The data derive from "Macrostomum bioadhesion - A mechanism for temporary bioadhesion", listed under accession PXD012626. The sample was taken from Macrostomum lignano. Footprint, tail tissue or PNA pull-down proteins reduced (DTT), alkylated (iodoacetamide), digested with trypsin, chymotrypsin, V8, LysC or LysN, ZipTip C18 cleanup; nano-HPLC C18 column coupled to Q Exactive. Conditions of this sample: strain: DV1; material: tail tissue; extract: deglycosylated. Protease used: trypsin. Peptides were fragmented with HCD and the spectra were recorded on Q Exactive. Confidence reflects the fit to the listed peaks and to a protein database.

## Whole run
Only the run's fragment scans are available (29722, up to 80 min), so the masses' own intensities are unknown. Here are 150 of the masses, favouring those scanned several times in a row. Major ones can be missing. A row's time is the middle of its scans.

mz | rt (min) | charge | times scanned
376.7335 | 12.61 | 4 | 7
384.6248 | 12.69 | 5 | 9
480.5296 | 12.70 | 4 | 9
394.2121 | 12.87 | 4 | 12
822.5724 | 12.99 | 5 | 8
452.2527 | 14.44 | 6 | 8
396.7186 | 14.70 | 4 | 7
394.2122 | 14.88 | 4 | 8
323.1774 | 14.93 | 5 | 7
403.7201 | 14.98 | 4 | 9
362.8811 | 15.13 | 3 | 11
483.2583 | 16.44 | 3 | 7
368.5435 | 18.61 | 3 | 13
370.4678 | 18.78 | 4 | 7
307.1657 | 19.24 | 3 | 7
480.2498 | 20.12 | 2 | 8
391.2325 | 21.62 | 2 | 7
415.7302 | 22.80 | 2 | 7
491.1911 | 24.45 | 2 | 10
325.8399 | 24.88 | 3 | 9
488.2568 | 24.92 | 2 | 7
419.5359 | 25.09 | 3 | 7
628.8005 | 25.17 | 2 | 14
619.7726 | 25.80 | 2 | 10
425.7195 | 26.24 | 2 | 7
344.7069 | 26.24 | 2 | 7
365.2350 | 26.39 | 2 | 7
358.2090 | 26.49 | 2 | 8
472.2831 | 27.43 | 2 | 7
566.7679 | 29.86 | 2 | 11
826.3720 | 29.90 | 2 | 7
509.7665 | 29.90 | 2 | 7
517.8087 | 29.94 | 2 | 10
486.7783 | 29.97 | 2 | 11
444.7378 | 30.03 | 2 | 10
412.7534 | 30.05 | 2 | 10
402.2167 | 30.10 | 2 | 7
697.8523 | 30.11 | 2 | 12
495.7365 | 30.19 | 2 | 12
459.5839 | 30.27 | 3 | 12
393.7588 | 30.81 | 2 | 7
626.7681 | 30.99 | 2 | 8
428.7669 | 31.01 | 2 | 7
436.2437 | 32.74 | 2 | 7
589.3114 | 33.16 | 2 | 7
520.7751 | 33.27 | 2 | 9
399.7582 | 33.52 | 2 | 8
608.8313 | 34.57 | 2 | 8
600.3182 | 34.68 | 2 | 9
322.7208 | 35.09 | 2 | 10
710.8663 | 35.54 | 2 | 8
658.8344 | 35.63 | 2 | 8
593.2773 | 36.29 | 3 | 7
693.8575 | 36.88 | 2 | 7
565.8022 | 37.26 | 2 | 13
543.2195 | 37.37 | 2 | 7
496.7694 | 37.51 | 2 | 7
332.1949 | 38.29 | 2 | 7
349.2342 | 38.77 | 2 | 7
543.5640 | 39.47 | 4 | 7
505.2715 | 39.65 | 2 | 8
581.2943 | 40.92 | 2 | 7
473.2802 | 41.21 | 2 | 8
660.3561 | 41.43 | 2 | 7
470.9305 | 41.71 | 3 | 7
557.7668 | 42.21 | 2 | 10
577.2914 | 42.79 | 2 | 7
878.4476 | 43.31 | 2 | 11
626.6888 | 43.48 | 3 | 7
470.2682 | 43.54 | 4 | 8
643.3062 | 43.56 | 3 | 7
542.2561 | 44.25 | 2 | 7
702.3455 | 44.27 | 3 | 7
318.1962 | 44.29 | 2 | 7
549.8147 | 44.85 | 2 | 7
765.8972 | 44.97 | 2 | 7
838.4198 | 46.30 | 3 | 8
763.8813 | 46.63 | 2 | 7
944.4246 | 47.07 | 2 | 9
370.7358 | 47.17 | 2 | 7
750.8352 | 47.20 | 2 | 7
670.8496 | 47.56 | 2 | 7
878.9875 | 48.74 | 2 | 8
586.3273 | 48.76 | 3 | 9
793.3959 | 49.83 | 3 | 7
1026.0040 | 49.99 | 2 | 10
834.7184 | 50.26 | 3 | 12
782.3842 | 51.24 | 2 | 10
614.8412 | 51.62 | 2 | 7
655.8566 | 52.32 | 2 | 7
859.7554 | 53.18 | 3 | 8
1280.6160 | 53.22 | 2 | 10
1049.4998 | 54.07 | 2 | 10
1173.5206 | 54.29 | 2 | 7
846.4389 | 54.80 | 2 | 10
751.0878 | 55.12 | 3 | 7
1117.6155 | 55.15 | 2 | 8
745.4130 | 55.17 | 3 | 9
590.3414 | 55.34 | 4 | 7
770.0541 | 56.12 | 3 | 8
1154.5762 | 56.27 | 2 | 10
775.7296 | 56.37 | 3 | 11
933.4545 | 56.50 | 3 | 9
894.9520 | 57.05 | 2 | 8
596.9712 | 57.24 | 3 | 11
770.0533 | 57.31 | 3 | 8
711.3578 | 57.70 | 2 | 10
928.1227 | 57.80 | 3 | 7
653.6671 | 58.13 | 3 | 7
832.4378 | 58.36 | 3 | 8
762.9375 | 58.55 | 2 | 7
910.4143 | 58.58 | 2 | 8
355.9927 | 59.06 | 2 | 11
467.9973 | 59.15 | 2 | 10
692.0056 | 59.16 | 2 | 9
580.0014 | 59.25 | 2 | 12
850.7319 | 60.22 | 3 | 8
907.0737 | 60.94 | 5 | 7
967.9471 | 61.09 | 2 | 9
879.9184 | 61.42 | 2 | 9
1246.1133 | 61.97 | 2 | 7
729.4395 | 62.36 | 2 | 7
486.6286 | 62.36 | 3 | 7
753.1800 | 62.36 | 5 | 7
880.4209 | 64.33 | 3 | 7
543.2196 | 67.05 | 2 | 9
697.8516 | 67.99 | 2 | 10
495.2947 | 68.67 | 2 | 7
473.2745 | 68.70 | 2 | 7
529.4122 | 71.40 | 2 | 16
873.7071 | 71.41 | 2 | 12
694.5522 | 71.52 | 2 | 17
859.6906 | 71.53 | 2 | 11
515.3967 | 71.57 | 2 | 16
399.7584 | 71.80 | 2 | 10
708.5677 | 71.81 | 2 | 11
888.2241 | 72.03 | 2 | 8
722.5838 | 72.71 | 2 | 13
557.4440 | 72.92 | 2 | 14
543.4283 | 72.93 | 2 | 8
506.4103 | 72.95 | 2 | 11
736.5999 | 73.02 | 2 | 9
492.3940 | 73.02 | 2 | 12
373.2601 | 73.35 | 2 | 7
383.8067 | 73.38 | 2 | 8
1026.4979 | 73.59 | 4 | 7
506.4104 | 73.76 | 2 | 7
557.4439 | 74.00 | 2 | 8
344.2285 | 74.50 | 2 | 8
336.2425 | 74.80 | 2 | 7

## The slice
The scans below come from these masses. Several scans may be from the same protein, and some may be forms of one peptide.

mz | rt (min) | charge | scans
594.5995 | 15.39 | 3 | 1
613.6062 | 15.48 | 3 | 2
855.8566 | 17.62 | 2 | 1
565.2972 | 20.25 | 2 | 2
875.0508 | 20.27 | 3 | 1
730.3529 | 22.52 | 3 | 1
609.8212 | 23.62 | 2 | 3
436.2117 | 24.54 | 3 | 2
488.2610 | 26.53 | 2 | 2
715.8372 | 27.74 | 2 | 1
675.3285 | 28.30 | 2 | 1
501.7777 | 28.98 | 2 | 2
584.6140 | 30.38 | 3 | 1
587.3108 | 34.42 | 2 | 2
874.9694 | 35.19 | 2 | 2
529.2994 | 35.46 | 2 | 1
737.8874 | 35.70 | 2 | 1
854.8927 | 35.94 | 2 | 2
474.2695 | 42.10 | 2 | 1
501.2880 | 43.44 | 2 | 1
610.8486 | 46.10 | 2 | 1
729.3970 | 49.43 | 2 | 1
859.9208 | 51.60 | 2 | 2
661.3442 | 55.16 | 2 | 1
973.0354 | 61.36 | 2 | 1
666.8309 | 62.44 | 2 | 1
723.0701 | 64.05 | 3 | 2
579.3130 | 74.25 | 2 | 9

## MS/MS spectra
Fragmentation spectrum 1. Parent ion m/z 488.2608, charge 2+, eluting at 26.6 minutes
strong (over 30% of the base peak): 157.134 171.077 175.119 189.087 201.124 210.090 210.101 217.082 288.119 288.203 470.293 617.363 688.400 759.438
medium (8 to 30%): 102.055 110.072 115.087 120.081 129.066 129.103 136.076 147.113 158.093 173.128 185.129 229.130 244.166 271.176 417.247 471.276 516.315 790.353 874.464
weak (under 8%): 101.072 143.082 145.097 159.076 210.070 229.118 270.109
Ion assignments: 175.12: y1, 288.20: y2, 417.25: y3, 516.32: y4, 617.36: y5, 688.40: y6, 759.44: y7, 874.46: y8, 217.08: b2, 288.12: b3, 158.09: y1-NH3, 271.18: y2-NH3, 270.11: b3-H2O, 189.09: a2, 115.09: internal AA-CO, 143.08: internal AA, 173.13: internal TV-CO, 201.12: internal TV, 229.12: internal VE, 102.06: E immonium
Suggested sequence: TDAATVELR (confident)

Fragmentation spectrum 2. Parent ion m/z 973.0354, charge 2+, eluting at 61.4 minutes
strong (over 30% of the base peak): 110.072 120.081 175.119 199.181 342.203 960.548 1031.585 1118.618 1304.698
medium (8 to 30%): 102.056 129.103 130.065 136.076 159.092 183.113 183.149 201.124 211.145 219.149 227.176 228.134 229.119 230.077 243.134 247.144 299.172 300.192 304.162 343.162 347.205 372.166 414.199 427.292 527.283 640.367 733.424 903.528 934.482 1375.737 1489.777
Ion assignments: 175.12: y1, 347.21: y3, 733.42: y7, 903.53: y9, 960.55: y10, 1031.59: y11, 1118.62: y12, 1304.70: y13, 1375.74: y14, 1489.78: y15, 227.18: b2, 342.20: b3, 640.37: b6, 199.18: a2, 183.11: internal LS-H2O, 201.12: internal LS, 228.13: internal IN, 229.12: internal LD, 299.17: internal INA, 300.19: internal SLV, 343.16: internal DIN, 372.17: internal NAW, 414.20: internal DINA, 159.09: W immonium
Suggested sequence: LLDINAWSAGGLSSLVTAR picked at isotope +1 (confident)

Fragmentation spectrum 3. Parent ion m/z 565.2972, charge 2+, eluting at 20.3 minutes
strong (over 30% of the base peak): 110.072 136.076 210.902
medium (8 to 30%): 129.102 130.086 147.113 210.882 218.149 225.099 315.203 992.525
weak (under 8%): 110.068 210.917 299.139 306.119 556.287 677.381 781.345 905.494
Ion assignments: 147.11: y1, 218.15: y2, 677.38: y7, 905.49: y9, 992.53: y10, 225.10: b2, 129.10: y1-H2O, 130.09: y1-NH3, 781.35: b8-H2O, 556.29: prec-H2O++, 110.07: H immonium
Suggested sequence: HSEVTASSLAK (confident)

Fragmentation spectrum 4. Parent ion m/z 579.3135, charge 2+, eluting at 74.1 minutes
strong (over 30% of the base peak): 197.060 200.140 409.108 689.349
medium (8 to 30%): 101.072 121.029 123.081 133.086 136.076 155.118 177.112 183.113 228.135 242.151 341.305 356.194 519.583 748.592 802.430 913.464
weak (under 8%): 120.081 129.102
Ion assignments: nothing assigned
Suggested sequence: not identified

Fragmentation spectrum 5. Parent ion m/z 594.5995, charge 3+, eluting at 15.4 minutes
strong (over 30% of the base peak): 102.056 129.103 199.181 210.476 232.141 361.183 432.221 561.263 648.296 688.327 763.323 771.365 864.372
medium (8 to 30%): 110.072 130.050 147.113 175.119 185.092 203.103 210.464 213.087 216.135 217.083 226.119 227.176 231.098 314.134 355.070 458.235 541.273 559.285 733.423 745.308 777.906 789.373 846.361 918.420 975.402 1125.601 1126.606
Ion assignments: 175.12: y1, 232.14: y2, 361.18: y3, 432.22: y4, 561.26: y5, 648.30: y6, 763.32: y7, 864.37: y8, 458.24: b6, 559.29: b7, 688.33: b8, 789.37: b9, 918.42: b10, 745.31: y7-H2O, 846.36: y8-H2O, 975.40: y9-H2O, 226.12: b3-NH3, 541.27: b7-H2O, 771.37: b9-H2O, 185.09: internal TT-H2O, 203.10: internal TT, 213.09: internal TE-H2O, 217.08: internal TD, 231.10: internal TE, 102.06: E immonium
Suggested sequence: KGGGGTTETETDSEAEGR (confident)

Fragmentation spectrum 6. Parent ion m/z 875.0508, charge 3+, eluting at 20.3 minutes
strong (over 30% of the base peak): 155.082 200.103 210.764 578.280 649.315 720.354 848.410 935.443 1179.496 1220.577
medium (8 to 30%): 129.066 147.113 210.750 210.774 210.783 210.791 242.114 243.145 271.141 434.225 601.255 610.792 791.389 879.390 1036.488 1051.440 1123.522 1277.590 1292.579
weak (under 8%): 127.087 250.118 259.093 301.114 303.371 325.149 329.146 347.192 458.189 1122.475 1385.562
Ion assignments: 147.11: y1, 347.19: y3, 434.23: y4, 578.28: y6, 649.32: y7, 720.35: y8, 791.39: y9, 848.41: y10, 935.44: y11, 1036.49: y12, 1123.52: y13, 1220.58: y14, 610.79: y14++, 1277.59: y15, 129.07: b2, 200.10: b3, 271.14: b4, 601.26: b8, 1385.56: b18-H2O, 243.15: a4, 127.09: internal GP-CO, 155.08: internal GP, 242.11: internal GPS, 259.09: internal EE, 301.11: internal AGGD
Suggested sequence: GAAAGGDTSGTEEGGGAGPSTSGAAAGSSAEK (confident)

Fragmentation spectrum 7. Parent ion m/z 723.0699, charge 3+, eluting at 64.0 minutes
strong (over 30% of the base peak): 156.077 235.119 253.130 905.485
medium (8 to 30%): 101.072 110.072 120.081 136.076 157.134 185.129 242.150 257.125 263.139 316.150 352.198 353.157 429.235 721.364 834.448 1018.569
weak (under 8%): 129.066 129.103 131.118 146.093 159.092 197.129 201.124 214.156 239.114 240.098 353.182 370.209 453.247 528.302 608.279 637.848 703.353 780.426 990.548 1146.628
Ion assignments: 156.08: y1, 253.13: y2, 352.20: y3, 780.43: y7, 353.16: b4, 608.28: b7, 721.36: b8, 834.45: b9, 905.49: b10, 453.25: b10++, 1018.57: b11, 1146.63: b12, 637.85: b13++, 235.12: y2-H2O, 703.35: b8-H2O, 129.07: internal GA, 157.13: internal IA-CO, 185.13: internal IA, 197.13: internal VP, 201.12: internal SL, 214.16: internal LQ-CO, 242.15: internal LQ, 257.13: internal QQ, 316.15: internal ISD, 370.21: internal LQQ, 429.24: internal ISDL, 101.07: Q immonium, 110.07: H immonium
Suggested sequence: SGAHPASLIALQQISDLLVPH (confident)

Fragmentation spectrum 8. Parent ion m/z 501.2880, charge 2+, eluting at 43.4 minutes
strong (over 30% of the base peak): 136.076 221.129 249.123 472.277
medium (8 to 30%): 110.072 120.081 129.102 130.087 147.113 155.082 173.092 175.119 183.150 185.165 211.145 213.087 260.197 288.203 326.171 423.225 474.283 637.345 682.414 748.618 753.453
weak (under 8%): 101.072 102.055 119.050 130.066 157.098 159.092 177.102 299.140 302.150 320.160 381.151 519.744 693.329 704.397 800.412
Ion assignments: 147.11: y1, 260.20: y2, 472.28: y4, 682.41: y6, 753.45: y7, 249.12: b2, 320.16: b3, 129.10: y1-H2O, 130.09: y1-NH3, 302.15: b3-H2O, 221.13: a2, 183.15: internal PL-CO, 211.15: internal PL, 213.09: internal PD, 326.17: internal LPD, 423.23: internal PLPD, 120.08: F immonium
Suggested sequence: TFAPLPDLK (confident)

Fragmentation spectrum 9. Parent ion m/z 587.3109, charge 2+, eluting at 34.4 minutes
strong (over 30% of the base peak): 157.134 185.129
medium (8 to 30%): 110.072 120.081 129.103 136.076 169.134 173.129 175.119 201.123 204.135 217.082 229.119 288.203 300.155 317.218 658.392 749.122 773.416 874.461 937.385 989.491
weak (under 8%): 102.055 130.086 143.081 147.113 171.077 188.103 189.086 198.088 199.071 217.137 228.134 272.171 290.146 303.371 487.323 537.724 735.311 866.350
Ion assignments: 147.11: y1, 204.14: y2, 317.22: y3, 487.32: y5, 658.39: y7, 773.42: y8, 874.46: y9, 989.49: y10, 185.13: b2, 300.16: b3, 129.10: y1-H2O, 130.09: y1-NH3, 157.13: a2, 189.09: internal DT-CO, 199.07: internal DT-H2O, 201.12: internal LD-CO, 217.08: internal DT, 229.12: internal LD
Suggested sequence: ALDTDGNGLLGK (confident)

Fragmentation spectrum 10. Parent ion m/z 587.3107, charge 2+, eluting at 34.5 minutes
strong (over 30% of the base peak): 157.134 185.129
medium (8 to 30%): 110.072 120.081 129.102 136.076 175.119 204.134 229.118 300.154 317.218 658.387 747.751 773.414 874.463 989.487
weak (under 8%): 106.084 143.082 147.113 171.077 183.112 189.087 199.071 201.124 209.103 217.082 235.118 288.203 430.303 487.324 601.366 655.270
Same precursor as scan 9 and at about the same time. Shared peaks include scan 9's y1, y2, y3, y5, y7, y8, y9 and y10.
Ion assignments: 147.11: y1, 204.13: y2, 317.22: y3, 430.30: y4, 487.32: y5, 601.37: y6, 658.39: y7, 773.41: y8, 874.46: y9, 989.49: y10, 185.13: b2, 300.15: b3, 129.10: y1-H2O, 157.13: a2, 189.09: internal DT-CO, 199.07: internal DT-H2O, 201.12: internal LD-CO, 217.08: internal DT, 229.12: internal LD
Suggested sequence: ALDTDGNGLLGK (confident)

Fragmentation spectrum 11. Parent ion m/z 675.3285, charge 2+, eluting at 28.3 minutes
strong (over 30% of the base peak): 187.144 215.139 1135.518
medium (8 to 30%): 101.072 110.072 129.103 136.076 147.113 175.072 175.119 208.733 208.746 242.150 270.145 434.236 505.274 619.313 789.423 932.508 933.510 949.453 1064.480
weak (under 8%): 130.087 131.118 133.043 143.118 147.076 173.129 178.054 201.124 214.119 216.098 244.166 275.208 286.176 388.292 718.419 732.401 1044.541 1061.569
Ion assignments: 175.12: y1, 434.24: y4, 505.27: y5, 619.31: y6, 732.40: y7, 789.42: y8, 949.45: y9, 1064.48: y10, 1135.52: y11, 215.14: b2, 286.18: b3, 187.14: a2, 133.04: C(cam) immonium
Suggested sequence: TLADC(cam)GLNASTAR (confident)

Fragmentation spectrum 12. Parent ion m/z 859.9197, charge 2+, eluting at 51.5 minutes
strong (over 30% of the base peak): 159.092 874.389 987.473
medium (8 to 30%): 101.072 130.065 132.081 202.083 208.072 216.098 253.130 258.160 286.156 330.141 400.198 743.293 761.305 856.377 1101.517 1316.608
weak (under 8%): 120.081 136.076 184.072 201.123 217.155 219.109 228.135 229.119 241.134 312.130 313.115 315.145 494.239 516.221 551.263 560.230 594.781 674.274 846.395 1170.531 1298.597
Ion assignments: nothing assigned
Suggested sequence: unidentified

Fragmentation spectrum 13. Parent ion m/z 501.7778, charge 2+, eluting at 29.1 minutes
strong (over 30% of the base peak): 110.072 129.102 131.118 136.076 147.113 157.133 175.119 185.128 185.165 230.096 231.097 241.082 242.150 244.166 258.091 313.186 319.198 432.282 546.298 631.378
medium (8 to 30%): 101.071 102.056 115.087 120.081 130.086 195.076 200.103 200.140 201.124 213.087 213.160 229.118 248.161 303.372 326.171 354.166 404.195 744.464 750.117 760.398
Ion assignments: 147.11: y1, 248.16: y2, 319.20: y3, 432.28: y4, 631.38: y6, 744.46: y7, 129.10: y1-H2O, 130.09: y1-NH3, 241.08: b2-H2O, 354.17: b3-H2O, 102.06: a1, 231.10: a2, 313.19: internal IAQ, 101.07: Q immonium
Suggested sequence: EEIAQLATK (confident)

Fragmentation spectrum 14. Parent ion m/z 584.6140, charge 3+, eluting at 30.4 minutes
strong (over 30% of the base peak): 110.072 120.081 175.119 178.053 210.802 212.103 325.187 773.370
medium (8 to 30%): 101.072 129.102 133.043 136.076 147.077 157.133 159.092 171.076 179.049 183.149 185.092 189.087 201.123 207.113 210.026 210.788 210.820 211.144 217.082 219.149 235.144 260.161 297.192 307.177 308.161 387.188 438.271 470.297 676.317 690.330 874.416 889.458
Ion assignments: 175.12: y1, 676.32: y5, 773.37: y6, 387.19: y6++, 874.42: y7, 110.07: H immonium, 136.08: Y immonium, 159.09: W immonium
Suggested sequence: GPHGEWLTTPNSYHR (probable)

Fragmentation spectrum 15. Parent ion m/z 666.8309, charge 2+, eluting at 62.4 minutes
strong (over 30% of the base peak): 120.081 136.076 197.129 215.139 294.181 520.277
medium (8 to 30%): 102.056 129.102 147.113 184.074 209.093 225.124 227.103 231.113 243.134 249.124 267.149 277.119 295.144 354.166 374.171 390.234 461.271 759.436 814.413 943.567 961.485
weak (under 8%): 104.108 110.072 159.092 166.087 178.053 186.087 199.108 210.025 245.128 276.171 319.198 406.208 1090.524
Ion assignments: 147.11: y1, 294.18: y2, 520.28: y4, 814.41: y6, 961.49: y7, 1090.52: y8, 243.13: b2, 129.10: y1-H2O, 276.17: y2-H2O, 225.12: b2-H2O, 354.17: b3-H2O, 102.06: a1, 215.14: a2, 199.11: internal PE-CO, 209.09: internal PE-H2O, 227.10: internal PE, 245.13: internal FP, 249.12: internal EF-CO, 267.15: internal FF-CO, 277.12: internal EF, 295.14: internal FF, 374.17: internal FPE, 120.08: F immonium
Suggested sequence: ELEFFFPEFK (confident)

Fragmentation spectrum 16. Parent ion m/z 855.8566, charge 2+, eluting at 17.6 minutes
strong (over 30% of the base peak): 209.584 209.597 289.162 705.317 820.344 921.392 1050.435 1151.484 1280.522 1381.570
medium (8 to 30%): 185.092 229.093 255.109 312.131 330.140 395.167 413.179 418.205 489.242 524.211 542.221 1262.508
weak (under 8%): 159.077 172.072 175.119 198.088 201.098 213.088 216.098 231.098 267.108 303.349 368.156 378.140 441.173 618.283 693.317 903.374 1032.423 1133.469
Ion assignments: 175.12: y1, 289.16: y3, 418.21: y4, 489.24: y5, 618.28: y6, 705.32: y7, 820.34: y8, 921.39: y9, 1050.44: y10, 1151.48: y11, 1280.52: y12, 1381.57: y13, 172.07: b3, 229.09: b4, 330.14: b5, 903.37: y9-H2O, 1032.42: y10-H2O, 1133.47: y11-H2O, 1262.51: y12-H2O, 312.13: b5-H2O, 413.18: b6-H2O, 542.22: b7-H2O, 201.10: a4, 159.08: internal GT, 198.09: internal GGT-H2O, 213.09: internal TE-H2O, 216.10: internal GGT, 231.10: internal TE
Suggested sequence: GGGGTTETETDSEAEGGR (confident)

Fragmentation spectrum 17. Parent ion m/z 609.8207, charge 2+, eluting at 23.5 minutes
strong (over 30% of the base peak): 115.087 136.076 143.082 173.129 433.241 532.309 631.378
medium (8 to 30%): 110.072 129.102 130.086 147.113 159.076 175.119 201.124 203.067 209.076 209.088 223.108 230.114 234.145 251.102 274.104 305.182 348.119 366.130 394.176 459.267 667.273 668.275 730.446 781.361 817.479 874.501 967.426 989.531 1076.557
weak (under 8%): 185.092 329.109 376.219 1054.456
Ion assignments: 147.11: y1, 234.15: y2, 305.18: y3, 376.22: y4, 433.24: y5, 532.31: y6, 631.38: y7, 730.45: y8, 817.48: y9, 874.50: y10, 989.53: y11, 1076.56: y12, 143.08: b2, 230.11: b3, 129.10: y1-H2O, 130.09: y1-NH3, 115.09: a2, 159.08: internal AS, 203.07: internal SD, 274.10: internal ASD
Suggested sequence: AASDGSVVVGAASK (confident)

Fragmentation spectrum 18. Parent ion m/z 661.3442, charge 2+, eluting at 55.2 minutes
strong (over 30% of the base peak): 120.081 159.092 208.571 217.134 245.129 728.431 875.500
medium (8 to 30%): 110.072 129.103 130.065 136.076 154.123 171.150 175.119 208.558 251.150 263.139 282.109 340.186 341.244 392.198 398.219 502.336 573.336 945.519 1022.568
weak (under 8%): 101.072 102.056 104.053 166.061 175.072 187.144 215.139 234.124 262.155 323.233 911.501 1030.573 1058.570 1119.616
Ion assignments: 175.12: y1, 502.34: y4, 728.43: y6, 875.50: y7, 1022.57: y8, 1119.62: y9, 282.11: b3-H2O, 175.07: a2, 340.19: internal PEL, 392.20: internal PFF, 102.06: E immonium, 120.08: F immonium
Suggested sequence: DSPFFPELITR (confident)

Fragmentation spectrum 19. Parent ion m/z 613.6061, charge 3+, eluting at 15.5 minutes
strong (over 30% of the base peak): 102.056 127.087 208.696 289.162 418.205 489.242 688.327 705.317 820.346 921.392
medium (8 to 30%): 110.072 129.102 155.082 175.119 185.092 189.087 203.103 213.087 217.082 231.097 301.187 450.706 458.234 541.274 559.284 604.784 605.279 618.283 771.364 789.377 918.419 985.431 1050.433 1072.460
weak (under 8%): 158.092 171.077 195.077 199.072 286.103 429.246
Relative to scan 16, the neutral mass is about 128.10 Da heavier. Shared peaks include that scan's y3, y4, y5, y6, y7, y8, y9 and y10. Moved by the same mass: that scan's b5 to 458.23 (b6 here).
Ion assignments: 175.12: y1, 289.16: y3, 418.21: y4, 489.24: y5, 618.28: y6, 705.32: y7, 820.35: y8, 921.39: y9, 1050.43: y10, 458.23: b6, 559.28: b7, 688.33: b8, 789.38: b9, 918.42: b10, 158.09: y1-NH3, 541.27: b7-H2O, 771.36: b9-H2O, 450.71: b10-H2O++, 185.09: internal TT-H2O, 189.09: internal TD-CO, 199.07: internal TD-H2O, 203.10: internal TT, 213.09: internal TE-H2O, 217.08: internal TD, 231.10: internal TE, 102.06: E immonium
Suggested sequence: KGGGGTTETETDSEAEGGR (confident)

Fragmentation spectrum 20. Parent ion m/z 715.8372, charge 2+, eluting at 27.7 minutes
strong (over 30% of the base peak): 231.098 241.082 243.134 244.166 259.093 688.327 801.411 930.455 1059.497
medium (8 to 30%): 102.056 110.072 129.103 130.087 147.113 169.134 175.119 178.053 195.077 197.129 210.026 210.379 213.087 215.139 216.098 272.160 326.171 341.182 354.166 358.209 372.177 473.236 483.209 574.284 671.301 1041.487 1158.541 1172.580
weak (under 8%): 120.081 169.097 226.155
Ion assignments: 147.11: y1, 244.17: y2, 358.21: y3, 473.24: y4, 574.28: y5, 688.33: y6, 801.41: y7, 930.46: y8, 1059.50: y9, 1172.58: y10, 259.09: b2, 372.18: b3, 129.10: y1-H2O, 130.09: y1-NH3, 226.16: y2-H2O, 341.18: y3-NH3, 671.30: y6-NH3, 1041.49: y9-H2O, 241.08: b2-H2O, 354.17: b3-H2O, 483.21: b4-H2O, 102.06: a1, 231.10: a2, 215.14: internal EI-CO, 216.10: internal NT, 243.13: internal EI
Suggested sequence: EEIEEINTDNPK (confident)

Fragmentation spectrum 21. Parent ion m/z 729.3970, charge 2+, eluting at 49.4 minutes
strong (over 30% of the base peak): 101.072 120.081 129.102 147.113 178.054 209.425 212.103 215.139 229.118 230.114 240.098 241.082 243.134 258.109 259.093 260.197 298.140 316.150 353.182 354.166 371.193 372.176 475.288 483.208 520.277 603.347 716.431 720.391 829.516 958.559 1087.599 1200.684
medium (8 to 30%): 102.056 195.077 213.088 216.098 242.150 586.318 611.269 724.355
Ion assignments: 147.11: y1, 260.20: y2, 475.29: y4, 603.35: y5, 716.43: y6, 829.52: y7, 958.56: y8, 1087.60: y9, 1200.68: y10, 258.11: b2, 371.19: b3, 129.10: y1-H2O, 586.32: y5-NH3, 240.10: b2-H2O, 241.08: b2-NH3, 353.18: b3-H2O, 354.17: b3-NH3, 483.21: b4-NH3, 611.27: b5-H2O, 724.36: b6-H2O, 101.07: a1, 230.11: a2, 720.39: prec-H2O++, 215.14: internal EL-CO, 216.10: internal QS, 242.15: internal IQ, 243.13: internal EL, 259.09: internal EE, 372.18: internal ELE, 102.06: E immonium
Suggested sequence: QELEEIIQSQLK (confident)

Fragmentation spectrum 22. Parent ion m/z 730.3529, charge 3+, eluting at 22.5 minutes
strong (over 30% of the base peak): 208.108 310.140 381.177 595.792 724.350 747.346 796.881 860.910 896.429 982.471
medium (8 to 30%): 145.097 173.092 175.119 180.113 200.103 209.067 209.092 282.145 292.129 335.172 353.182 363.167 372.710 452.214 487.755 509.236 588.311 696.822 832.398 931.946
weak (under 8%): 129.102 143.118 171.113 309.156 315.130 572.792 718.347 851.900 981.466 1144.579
Ion assignments: 175.12: y1, 588.31: y6, 372.71: y7++, 487.76: y9++, 595.79: y11++, 696.82: y13++, 747.35: y14++, 796.88: y15++, 832.40: y16++, 860.91: y17++, 896.43: y18++, 931.95: y19++, 982.47: y20++, 851.90: y17-H2O++, 208.11: b2-H2O, 209.09: b2-NH3, 309.16: b3-H2O, 310.14: b3-NH3, 381.18: b4-NH3, 452.21: b5-NH3, 509.24: b6-NH3, 981.47: b11-H2O, 724.35: prec-H2O+++, 143.12: internal AV-CO, 145.10: internal TA-CO, 171.11: internal AV, 173.09: internal TA, 200.10: internal AAG
Suggested sequence: QPTAAGAVTSDSETERPAASSR (confident)

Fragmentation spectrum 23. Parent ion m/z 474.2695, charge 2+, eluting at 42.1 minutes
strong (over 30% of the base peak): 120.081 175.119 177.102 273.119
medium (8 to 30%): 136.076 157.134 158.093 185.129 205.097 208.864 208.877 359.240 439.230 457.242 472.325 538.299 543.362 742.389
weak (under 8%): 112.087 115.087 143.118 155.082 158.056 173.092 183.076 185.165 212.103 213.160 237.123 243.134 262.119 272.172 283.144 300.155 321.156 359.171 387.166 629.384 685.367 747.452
Ion assignments: 175.12: y1, 359.24: y3, 472.33: y4, 543.36: y5, 747.45: y7, 158.09: y1-NH3, 183.08: b2-H2O, 387.17: b4-H2O, 173.09: a2, 157.13: internal AI-CO, 185.13: internal AI, 112.09: R-NH3 immonium, 120.08: F immonium
Suggested sequence: EAGFAIALR (confident)
Likely interfering peptide: GFGFVTYR [z=2] - 205.10: b2, 262.12: b3, 439.23: y3, 538.30: y4, 685.37: y5, 742.39: y6

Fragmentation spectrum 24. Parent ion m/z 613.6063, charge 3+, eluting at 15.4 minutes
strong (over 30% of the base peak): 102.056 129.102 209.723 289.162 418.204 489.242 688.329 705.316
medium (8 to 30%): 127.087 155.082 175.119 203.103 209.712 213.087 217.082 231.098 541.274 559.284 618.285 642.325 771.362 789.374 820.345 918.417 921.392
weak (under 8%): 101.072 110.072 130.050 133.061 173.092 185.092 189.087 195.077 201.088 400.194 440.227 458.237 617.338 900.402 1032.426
Same precursor as scan 19 and at about the same time. The peaks in common include that scan's y1, y3, y4, y5, y6, y7, y8 and y9.
Ion assignments: 175.12: y1, 289.16: y3, 418.20: y4, 489.24: y5, 618.29: y6, 705.32: y7, 820.35: y8, 921.39: y9, 458.24: b6, 559.28: b7, 688.33: b8, 789.37: b9, 918.42: b10, 400.19: y4-H2O, 1032.43: y10-H2O, 440.23: b6-H2O, 541.27: b7-H2O, 771.36: b9-H2O, 900.40: b10-H2O, 173.09: internal EA-CO, 185.09: internal TT-H2O, 189.09: internal TD-CO, 201.09: internal EA, 203.10: internal TT, 213.09: internal TE-H2O, 217.08: internal TD, 231.10: internal TE, 102.06: E immonium
Suggested sequence: KGGGGTTETETDSEAEGGR (confident)

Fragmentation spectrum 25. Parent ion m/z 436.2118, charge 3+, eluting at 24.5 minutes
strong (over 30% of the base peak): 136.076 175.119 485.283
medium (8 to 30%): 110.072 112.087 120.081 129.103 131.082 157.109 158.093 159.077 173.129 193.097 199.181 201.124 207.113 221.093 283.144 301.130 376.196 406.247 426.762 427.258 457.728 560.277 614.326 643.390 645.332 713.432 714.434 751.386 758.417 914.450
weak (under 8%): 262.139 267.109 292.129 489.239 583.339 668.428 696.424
Ion assignments: 175.12: y1, 485.28: y4, 614.33: y5, 751.39: y6, 376.20: y6++, 914.45: y7, 457.73: y7++, 159.08: b2, 157.11: y1-H2O, 158.09: y1-NH3, 131.08: a2, 193.10: internal GY-CO, 221.09: internal GY, 267.11: internal HE, 292.13: internal GYA, 301.13: internal YH, 110.07: H immonium, 112.09: R-NH3 immonium, 136.08: Y immonium
Suggested sequence: TGYAYHEPNVR (confident)

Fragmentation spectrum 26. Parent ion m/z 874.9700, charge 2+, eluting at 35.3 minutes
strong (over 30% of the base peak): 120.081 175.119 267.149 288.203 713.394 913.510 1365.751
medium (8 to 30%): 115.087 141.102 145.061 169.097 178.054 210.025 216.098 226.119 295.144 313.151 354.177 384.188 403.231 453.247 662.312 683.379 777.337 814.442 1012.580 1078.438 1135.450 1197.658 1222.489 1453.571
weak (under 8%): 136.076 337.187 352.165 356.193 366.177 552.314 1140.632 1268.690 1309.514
Ion assignments: 175.12: y1, 288.20: y2, 403.23: y3, 713.39: y6, 814.44: y7, 913.51: y8, 1012.58: y9, 1140.63: y10, 1197.66: y11, 1268.69: y12, 1365.75: y13, 683.38: y13++, 145.06: b2, 216.10: b3, 313.15: b4, 384.19: b5, 366.18: b5-H2O, 356.19: a5, 141.10: internal AP-CO, 169.10: internal AP, 226.12: internal GAP, 337.19: internal APAP, 354.18: internal PAGQ, 453.25: internal PAGQV, 552.31: internal PAGQVV
Suggested sequence: SGAPAPAGQVVTPVNDIR (confident)

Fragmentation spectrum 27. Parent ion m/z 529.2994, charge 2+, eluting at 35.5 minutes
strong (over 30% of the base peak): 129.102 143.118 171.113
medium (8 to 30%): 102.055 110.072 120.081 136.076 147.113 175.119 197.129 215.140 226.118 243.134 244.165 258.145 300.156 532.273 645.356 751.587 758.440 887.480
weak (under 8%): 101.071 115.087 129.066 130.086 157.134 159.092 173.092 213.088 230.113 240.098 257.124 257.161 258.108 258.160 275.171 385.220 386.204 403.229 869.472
Ion assignments: 147.11: y1, 275.17: y2, 403.23: y3, 532.27: y4, 645.36: y5, 758.44: y6, 887.48: y7, 171.11: b2, 300.16: b3, 129.10: y1-H2O, 130.09: y1-NH3, 257.16: y2-H2O, 258.15: y2-NH3, 385.22: y3-H2O, 386.20: y3-NH3, 869.47: y7-H2O, 143.12: a2, 215.14: internal IE-CO, 230.11: internal EQ-CO, 240.10: internal EQ-H2O, 243.13: internal IE, 257.12: internal QQ, 258.11: internal EQ, 101.07: Q immonium, 102.06: E immonium
Suggested sequence: GIEILEQQK (confident)

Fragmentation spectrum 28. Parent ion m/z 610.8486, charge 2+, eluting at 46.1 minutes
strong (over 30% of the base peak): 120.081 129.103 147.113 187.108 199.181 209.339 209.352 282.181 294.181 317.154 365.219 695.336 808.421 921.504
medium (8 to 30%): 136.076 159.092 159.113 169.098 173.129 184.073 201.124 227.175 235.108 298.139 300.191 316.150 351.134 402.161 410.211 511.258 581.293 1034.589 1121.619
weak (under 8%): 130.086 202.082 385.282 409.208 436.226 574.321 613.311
Ion assignments: 147.11: y1, 294.18: y2, 365.22: y3, 581.29: y5, 695.34: y6, 808.42: y7, 921.50: y8, 1034.59: y9, 1121.62: y10, 187.11: b2, 300.19: b3, 129.10: y1-H2O, 130.09: y1-NH3, 169.10: b2-H2O, 282.18: b3-H2O, 159.11: a2, 173.13: internal SL-CO, 184.07: internal NS-H2O, 199.18: internal LI-CO, 201.12: internal SL, 202.08: internal NS, 227.18: internal LI, 402.16: internal NSEA, 120.08: F immonium
Suggested sequence: VSLILNSEAFK (confident)

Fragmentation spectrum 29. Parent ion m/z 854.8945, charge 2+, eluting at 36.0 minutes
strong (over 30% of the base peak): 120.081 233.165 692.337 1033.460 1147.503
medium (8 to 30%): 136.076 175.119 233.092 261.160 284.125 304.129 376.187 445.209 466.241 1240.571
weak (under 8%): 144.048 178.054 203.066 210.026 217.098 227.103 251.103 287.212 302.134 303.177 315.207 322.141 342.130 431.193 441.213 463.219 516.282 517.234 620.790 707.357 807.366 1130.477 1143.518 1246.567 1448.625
Ion assignments: 175.12: y1, 303.18: y2, 466.24: y3, 692.34: y5, 807.37: y6, 1033.46: y8, 517.23: y8++, 1147.50: y9, 1246.57: y10, 1448.63: y12, 261.16: b2, 376.19: b3, 463.22: b4, 1130.48: y9-NH3, 445.21: b4-H2O, 233.17: a2, 203.07: internal DS, 227.10: internal PE, 284.13: internal DSV-H2O, 302.13: internal DSV, 342.13: internal PED, 120.08: F immonium, 136.08: Y immonium
Suggested sequence: FIDSVNPEDPEYQR (confident)

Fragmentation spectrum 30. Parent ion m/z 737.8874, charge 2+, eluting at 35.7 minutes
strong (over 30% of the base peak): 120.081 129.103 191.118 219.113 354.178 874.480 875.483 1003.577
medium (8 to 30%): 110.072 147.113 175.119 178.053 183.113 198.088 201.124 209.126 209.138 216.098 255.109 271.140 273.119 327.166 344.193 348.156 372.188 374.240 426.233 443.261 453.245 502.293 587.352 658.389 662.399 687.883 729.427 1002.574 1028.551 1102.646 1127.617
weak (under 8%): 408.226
Ion assignments: 147.11: y1, 374.24: y3, 587.35: y6, 658.39: y7, 729.43: y8, 1028.55: y11, 1127.62: y12, 219.11: b2, 348.16: b3, 129.10: y1-H2O, 191.12: a2, 271.14: internal VGN, 120.08: F immonium
Suggested sequence: AFEVGNQAAGGVNLK (confident)

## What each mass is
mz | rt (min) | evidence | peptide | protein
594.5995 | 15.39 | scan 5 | KGGGGTTETETDSEAEGR | a variant or close relative of Uncharacterized protein (A0A267H8C2)
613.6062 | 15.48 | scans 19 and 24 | KGGGGTTETETDSEAEGGR | Uncharacterized protein (A0A267H8C2)
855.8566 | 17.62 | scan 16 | GGGGTTETETDSEAEGGR | Uncharacterized protein (A0A267H8C2)
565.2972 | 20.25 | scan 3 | HSEVTASSLAK | Uncharacterized protein (A0A267H8C2)
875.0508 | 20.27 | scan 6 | GAAAGGDTSGTEEGGGAGPSTSGAAAGSSAEK | Uncharacterized protein (A0A267H8C2)
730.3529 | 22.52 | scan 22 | QPTAAGAVTSDSETERPAASSR | Uncharacterized protein (A0A267H8C2)
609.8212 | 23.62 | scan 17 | AASDGSVVVGAASK | Uncharacterized protein (A0A267H8C2)
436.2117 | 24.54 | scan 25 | TGYAYHEPNVR | Uncharacterized protein (A0A267H8C2)
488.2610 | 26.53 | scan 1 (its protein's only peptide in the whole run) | TDAATVELR | Single-stranded DNA-binding protein (A0A267DU37) (rests on one peptide)
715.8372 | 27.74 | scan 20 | EEIEEINTDNPK | Uncharacterized protein (A0A267H8C2)
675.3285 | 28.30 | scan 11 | TLADC(cam)GLNASTAR | Ubiquitin-like domain-containing protein (A0A267H4B7)
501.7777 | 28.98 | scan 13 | EEIAQLATK | EF-hand domain-containing protein (A0A267GI32)
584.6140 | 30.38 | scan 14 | GPHGEWLTTPNSYHR | Uncharacterized protein (A0A267H8C2)
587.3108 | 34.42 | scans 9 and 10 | ALDTDGNGLLGK | EF-hand domain-containing protein (A0A267GI32)
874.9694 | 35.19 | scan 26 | SGAPAPAGQVVTPVNDIR | Uncharacterized protein (A0A267H8C2)
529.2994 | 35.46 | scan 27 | GIEILEQQK | Thioredoxin domain-containing protein (A0A267G270)
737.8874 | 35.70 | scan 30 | AFEVGNQAAGGVNLK | Uncharacterized protein (A0A267H8C2)
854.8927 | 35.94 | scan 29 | FIDSVNPEDPEYQR | Uncharacterized protein (A0A267H8C2)
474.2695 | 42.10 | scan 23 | EAGFAIALR | Thioredoxin domain-containing protein (A0A267G270)
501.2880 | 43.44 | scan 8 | TFAPLPDLK | EF-hand domain-containing protein (A0A267GI32)
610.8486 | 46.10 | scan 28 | VSLILNSEAFK | Uncharacterized protein (A0A267H8C2)
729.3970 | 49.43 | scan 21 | QELEEIIQSQLK | Uncharacterized protein (A0A267H8C2)
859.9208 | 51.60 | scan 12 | not assigned | -
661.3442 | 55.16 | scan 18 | DSPFFPELITR | Thioredoxin domain-containing protein (A0A267G270)
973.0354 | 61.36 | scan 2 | LLDINAWSAGGLSSLVTAR picked at isotope +1 | Uncharacterized protein (A0A267H8C2)
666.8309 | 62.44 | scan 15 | ELEFFFPEFK | Thioredoxin domain-containing protein (A0A267G270)
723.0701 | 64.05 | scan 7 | SGAHPASLIALQQISDLLVPH | Uncharacterized protein (A0A267H8C2)
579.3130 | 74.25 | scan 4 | not assigned | -

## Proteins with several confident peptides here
- Scans 2, 3, 5, 6, 7, 14, 16, 17, 19, 20, 21, 22, 24, 25, 26, 28, 29 and 30: 17 peptides of Uncharacterized protein (BOX15_Mlig022882g3, A0A267H8C2) or of its close relatives.
- Scans 8, 9, 10 and 13: 3 peptides of EF-hand domain-containing protein (BOX15_Mlig029988g2, A0A267GI32). These scans cover residues 91-99 and 106-126 of its 157 residues.
- Scans 15, 18, 23 and 27: 4 peptides of Thioredoxin domain-containing protein (BOX15_Mlig025025g1, A0A267G270). These scans cover residues 187-195, 289-298, 340-348 and 367-377 of its 853 residues.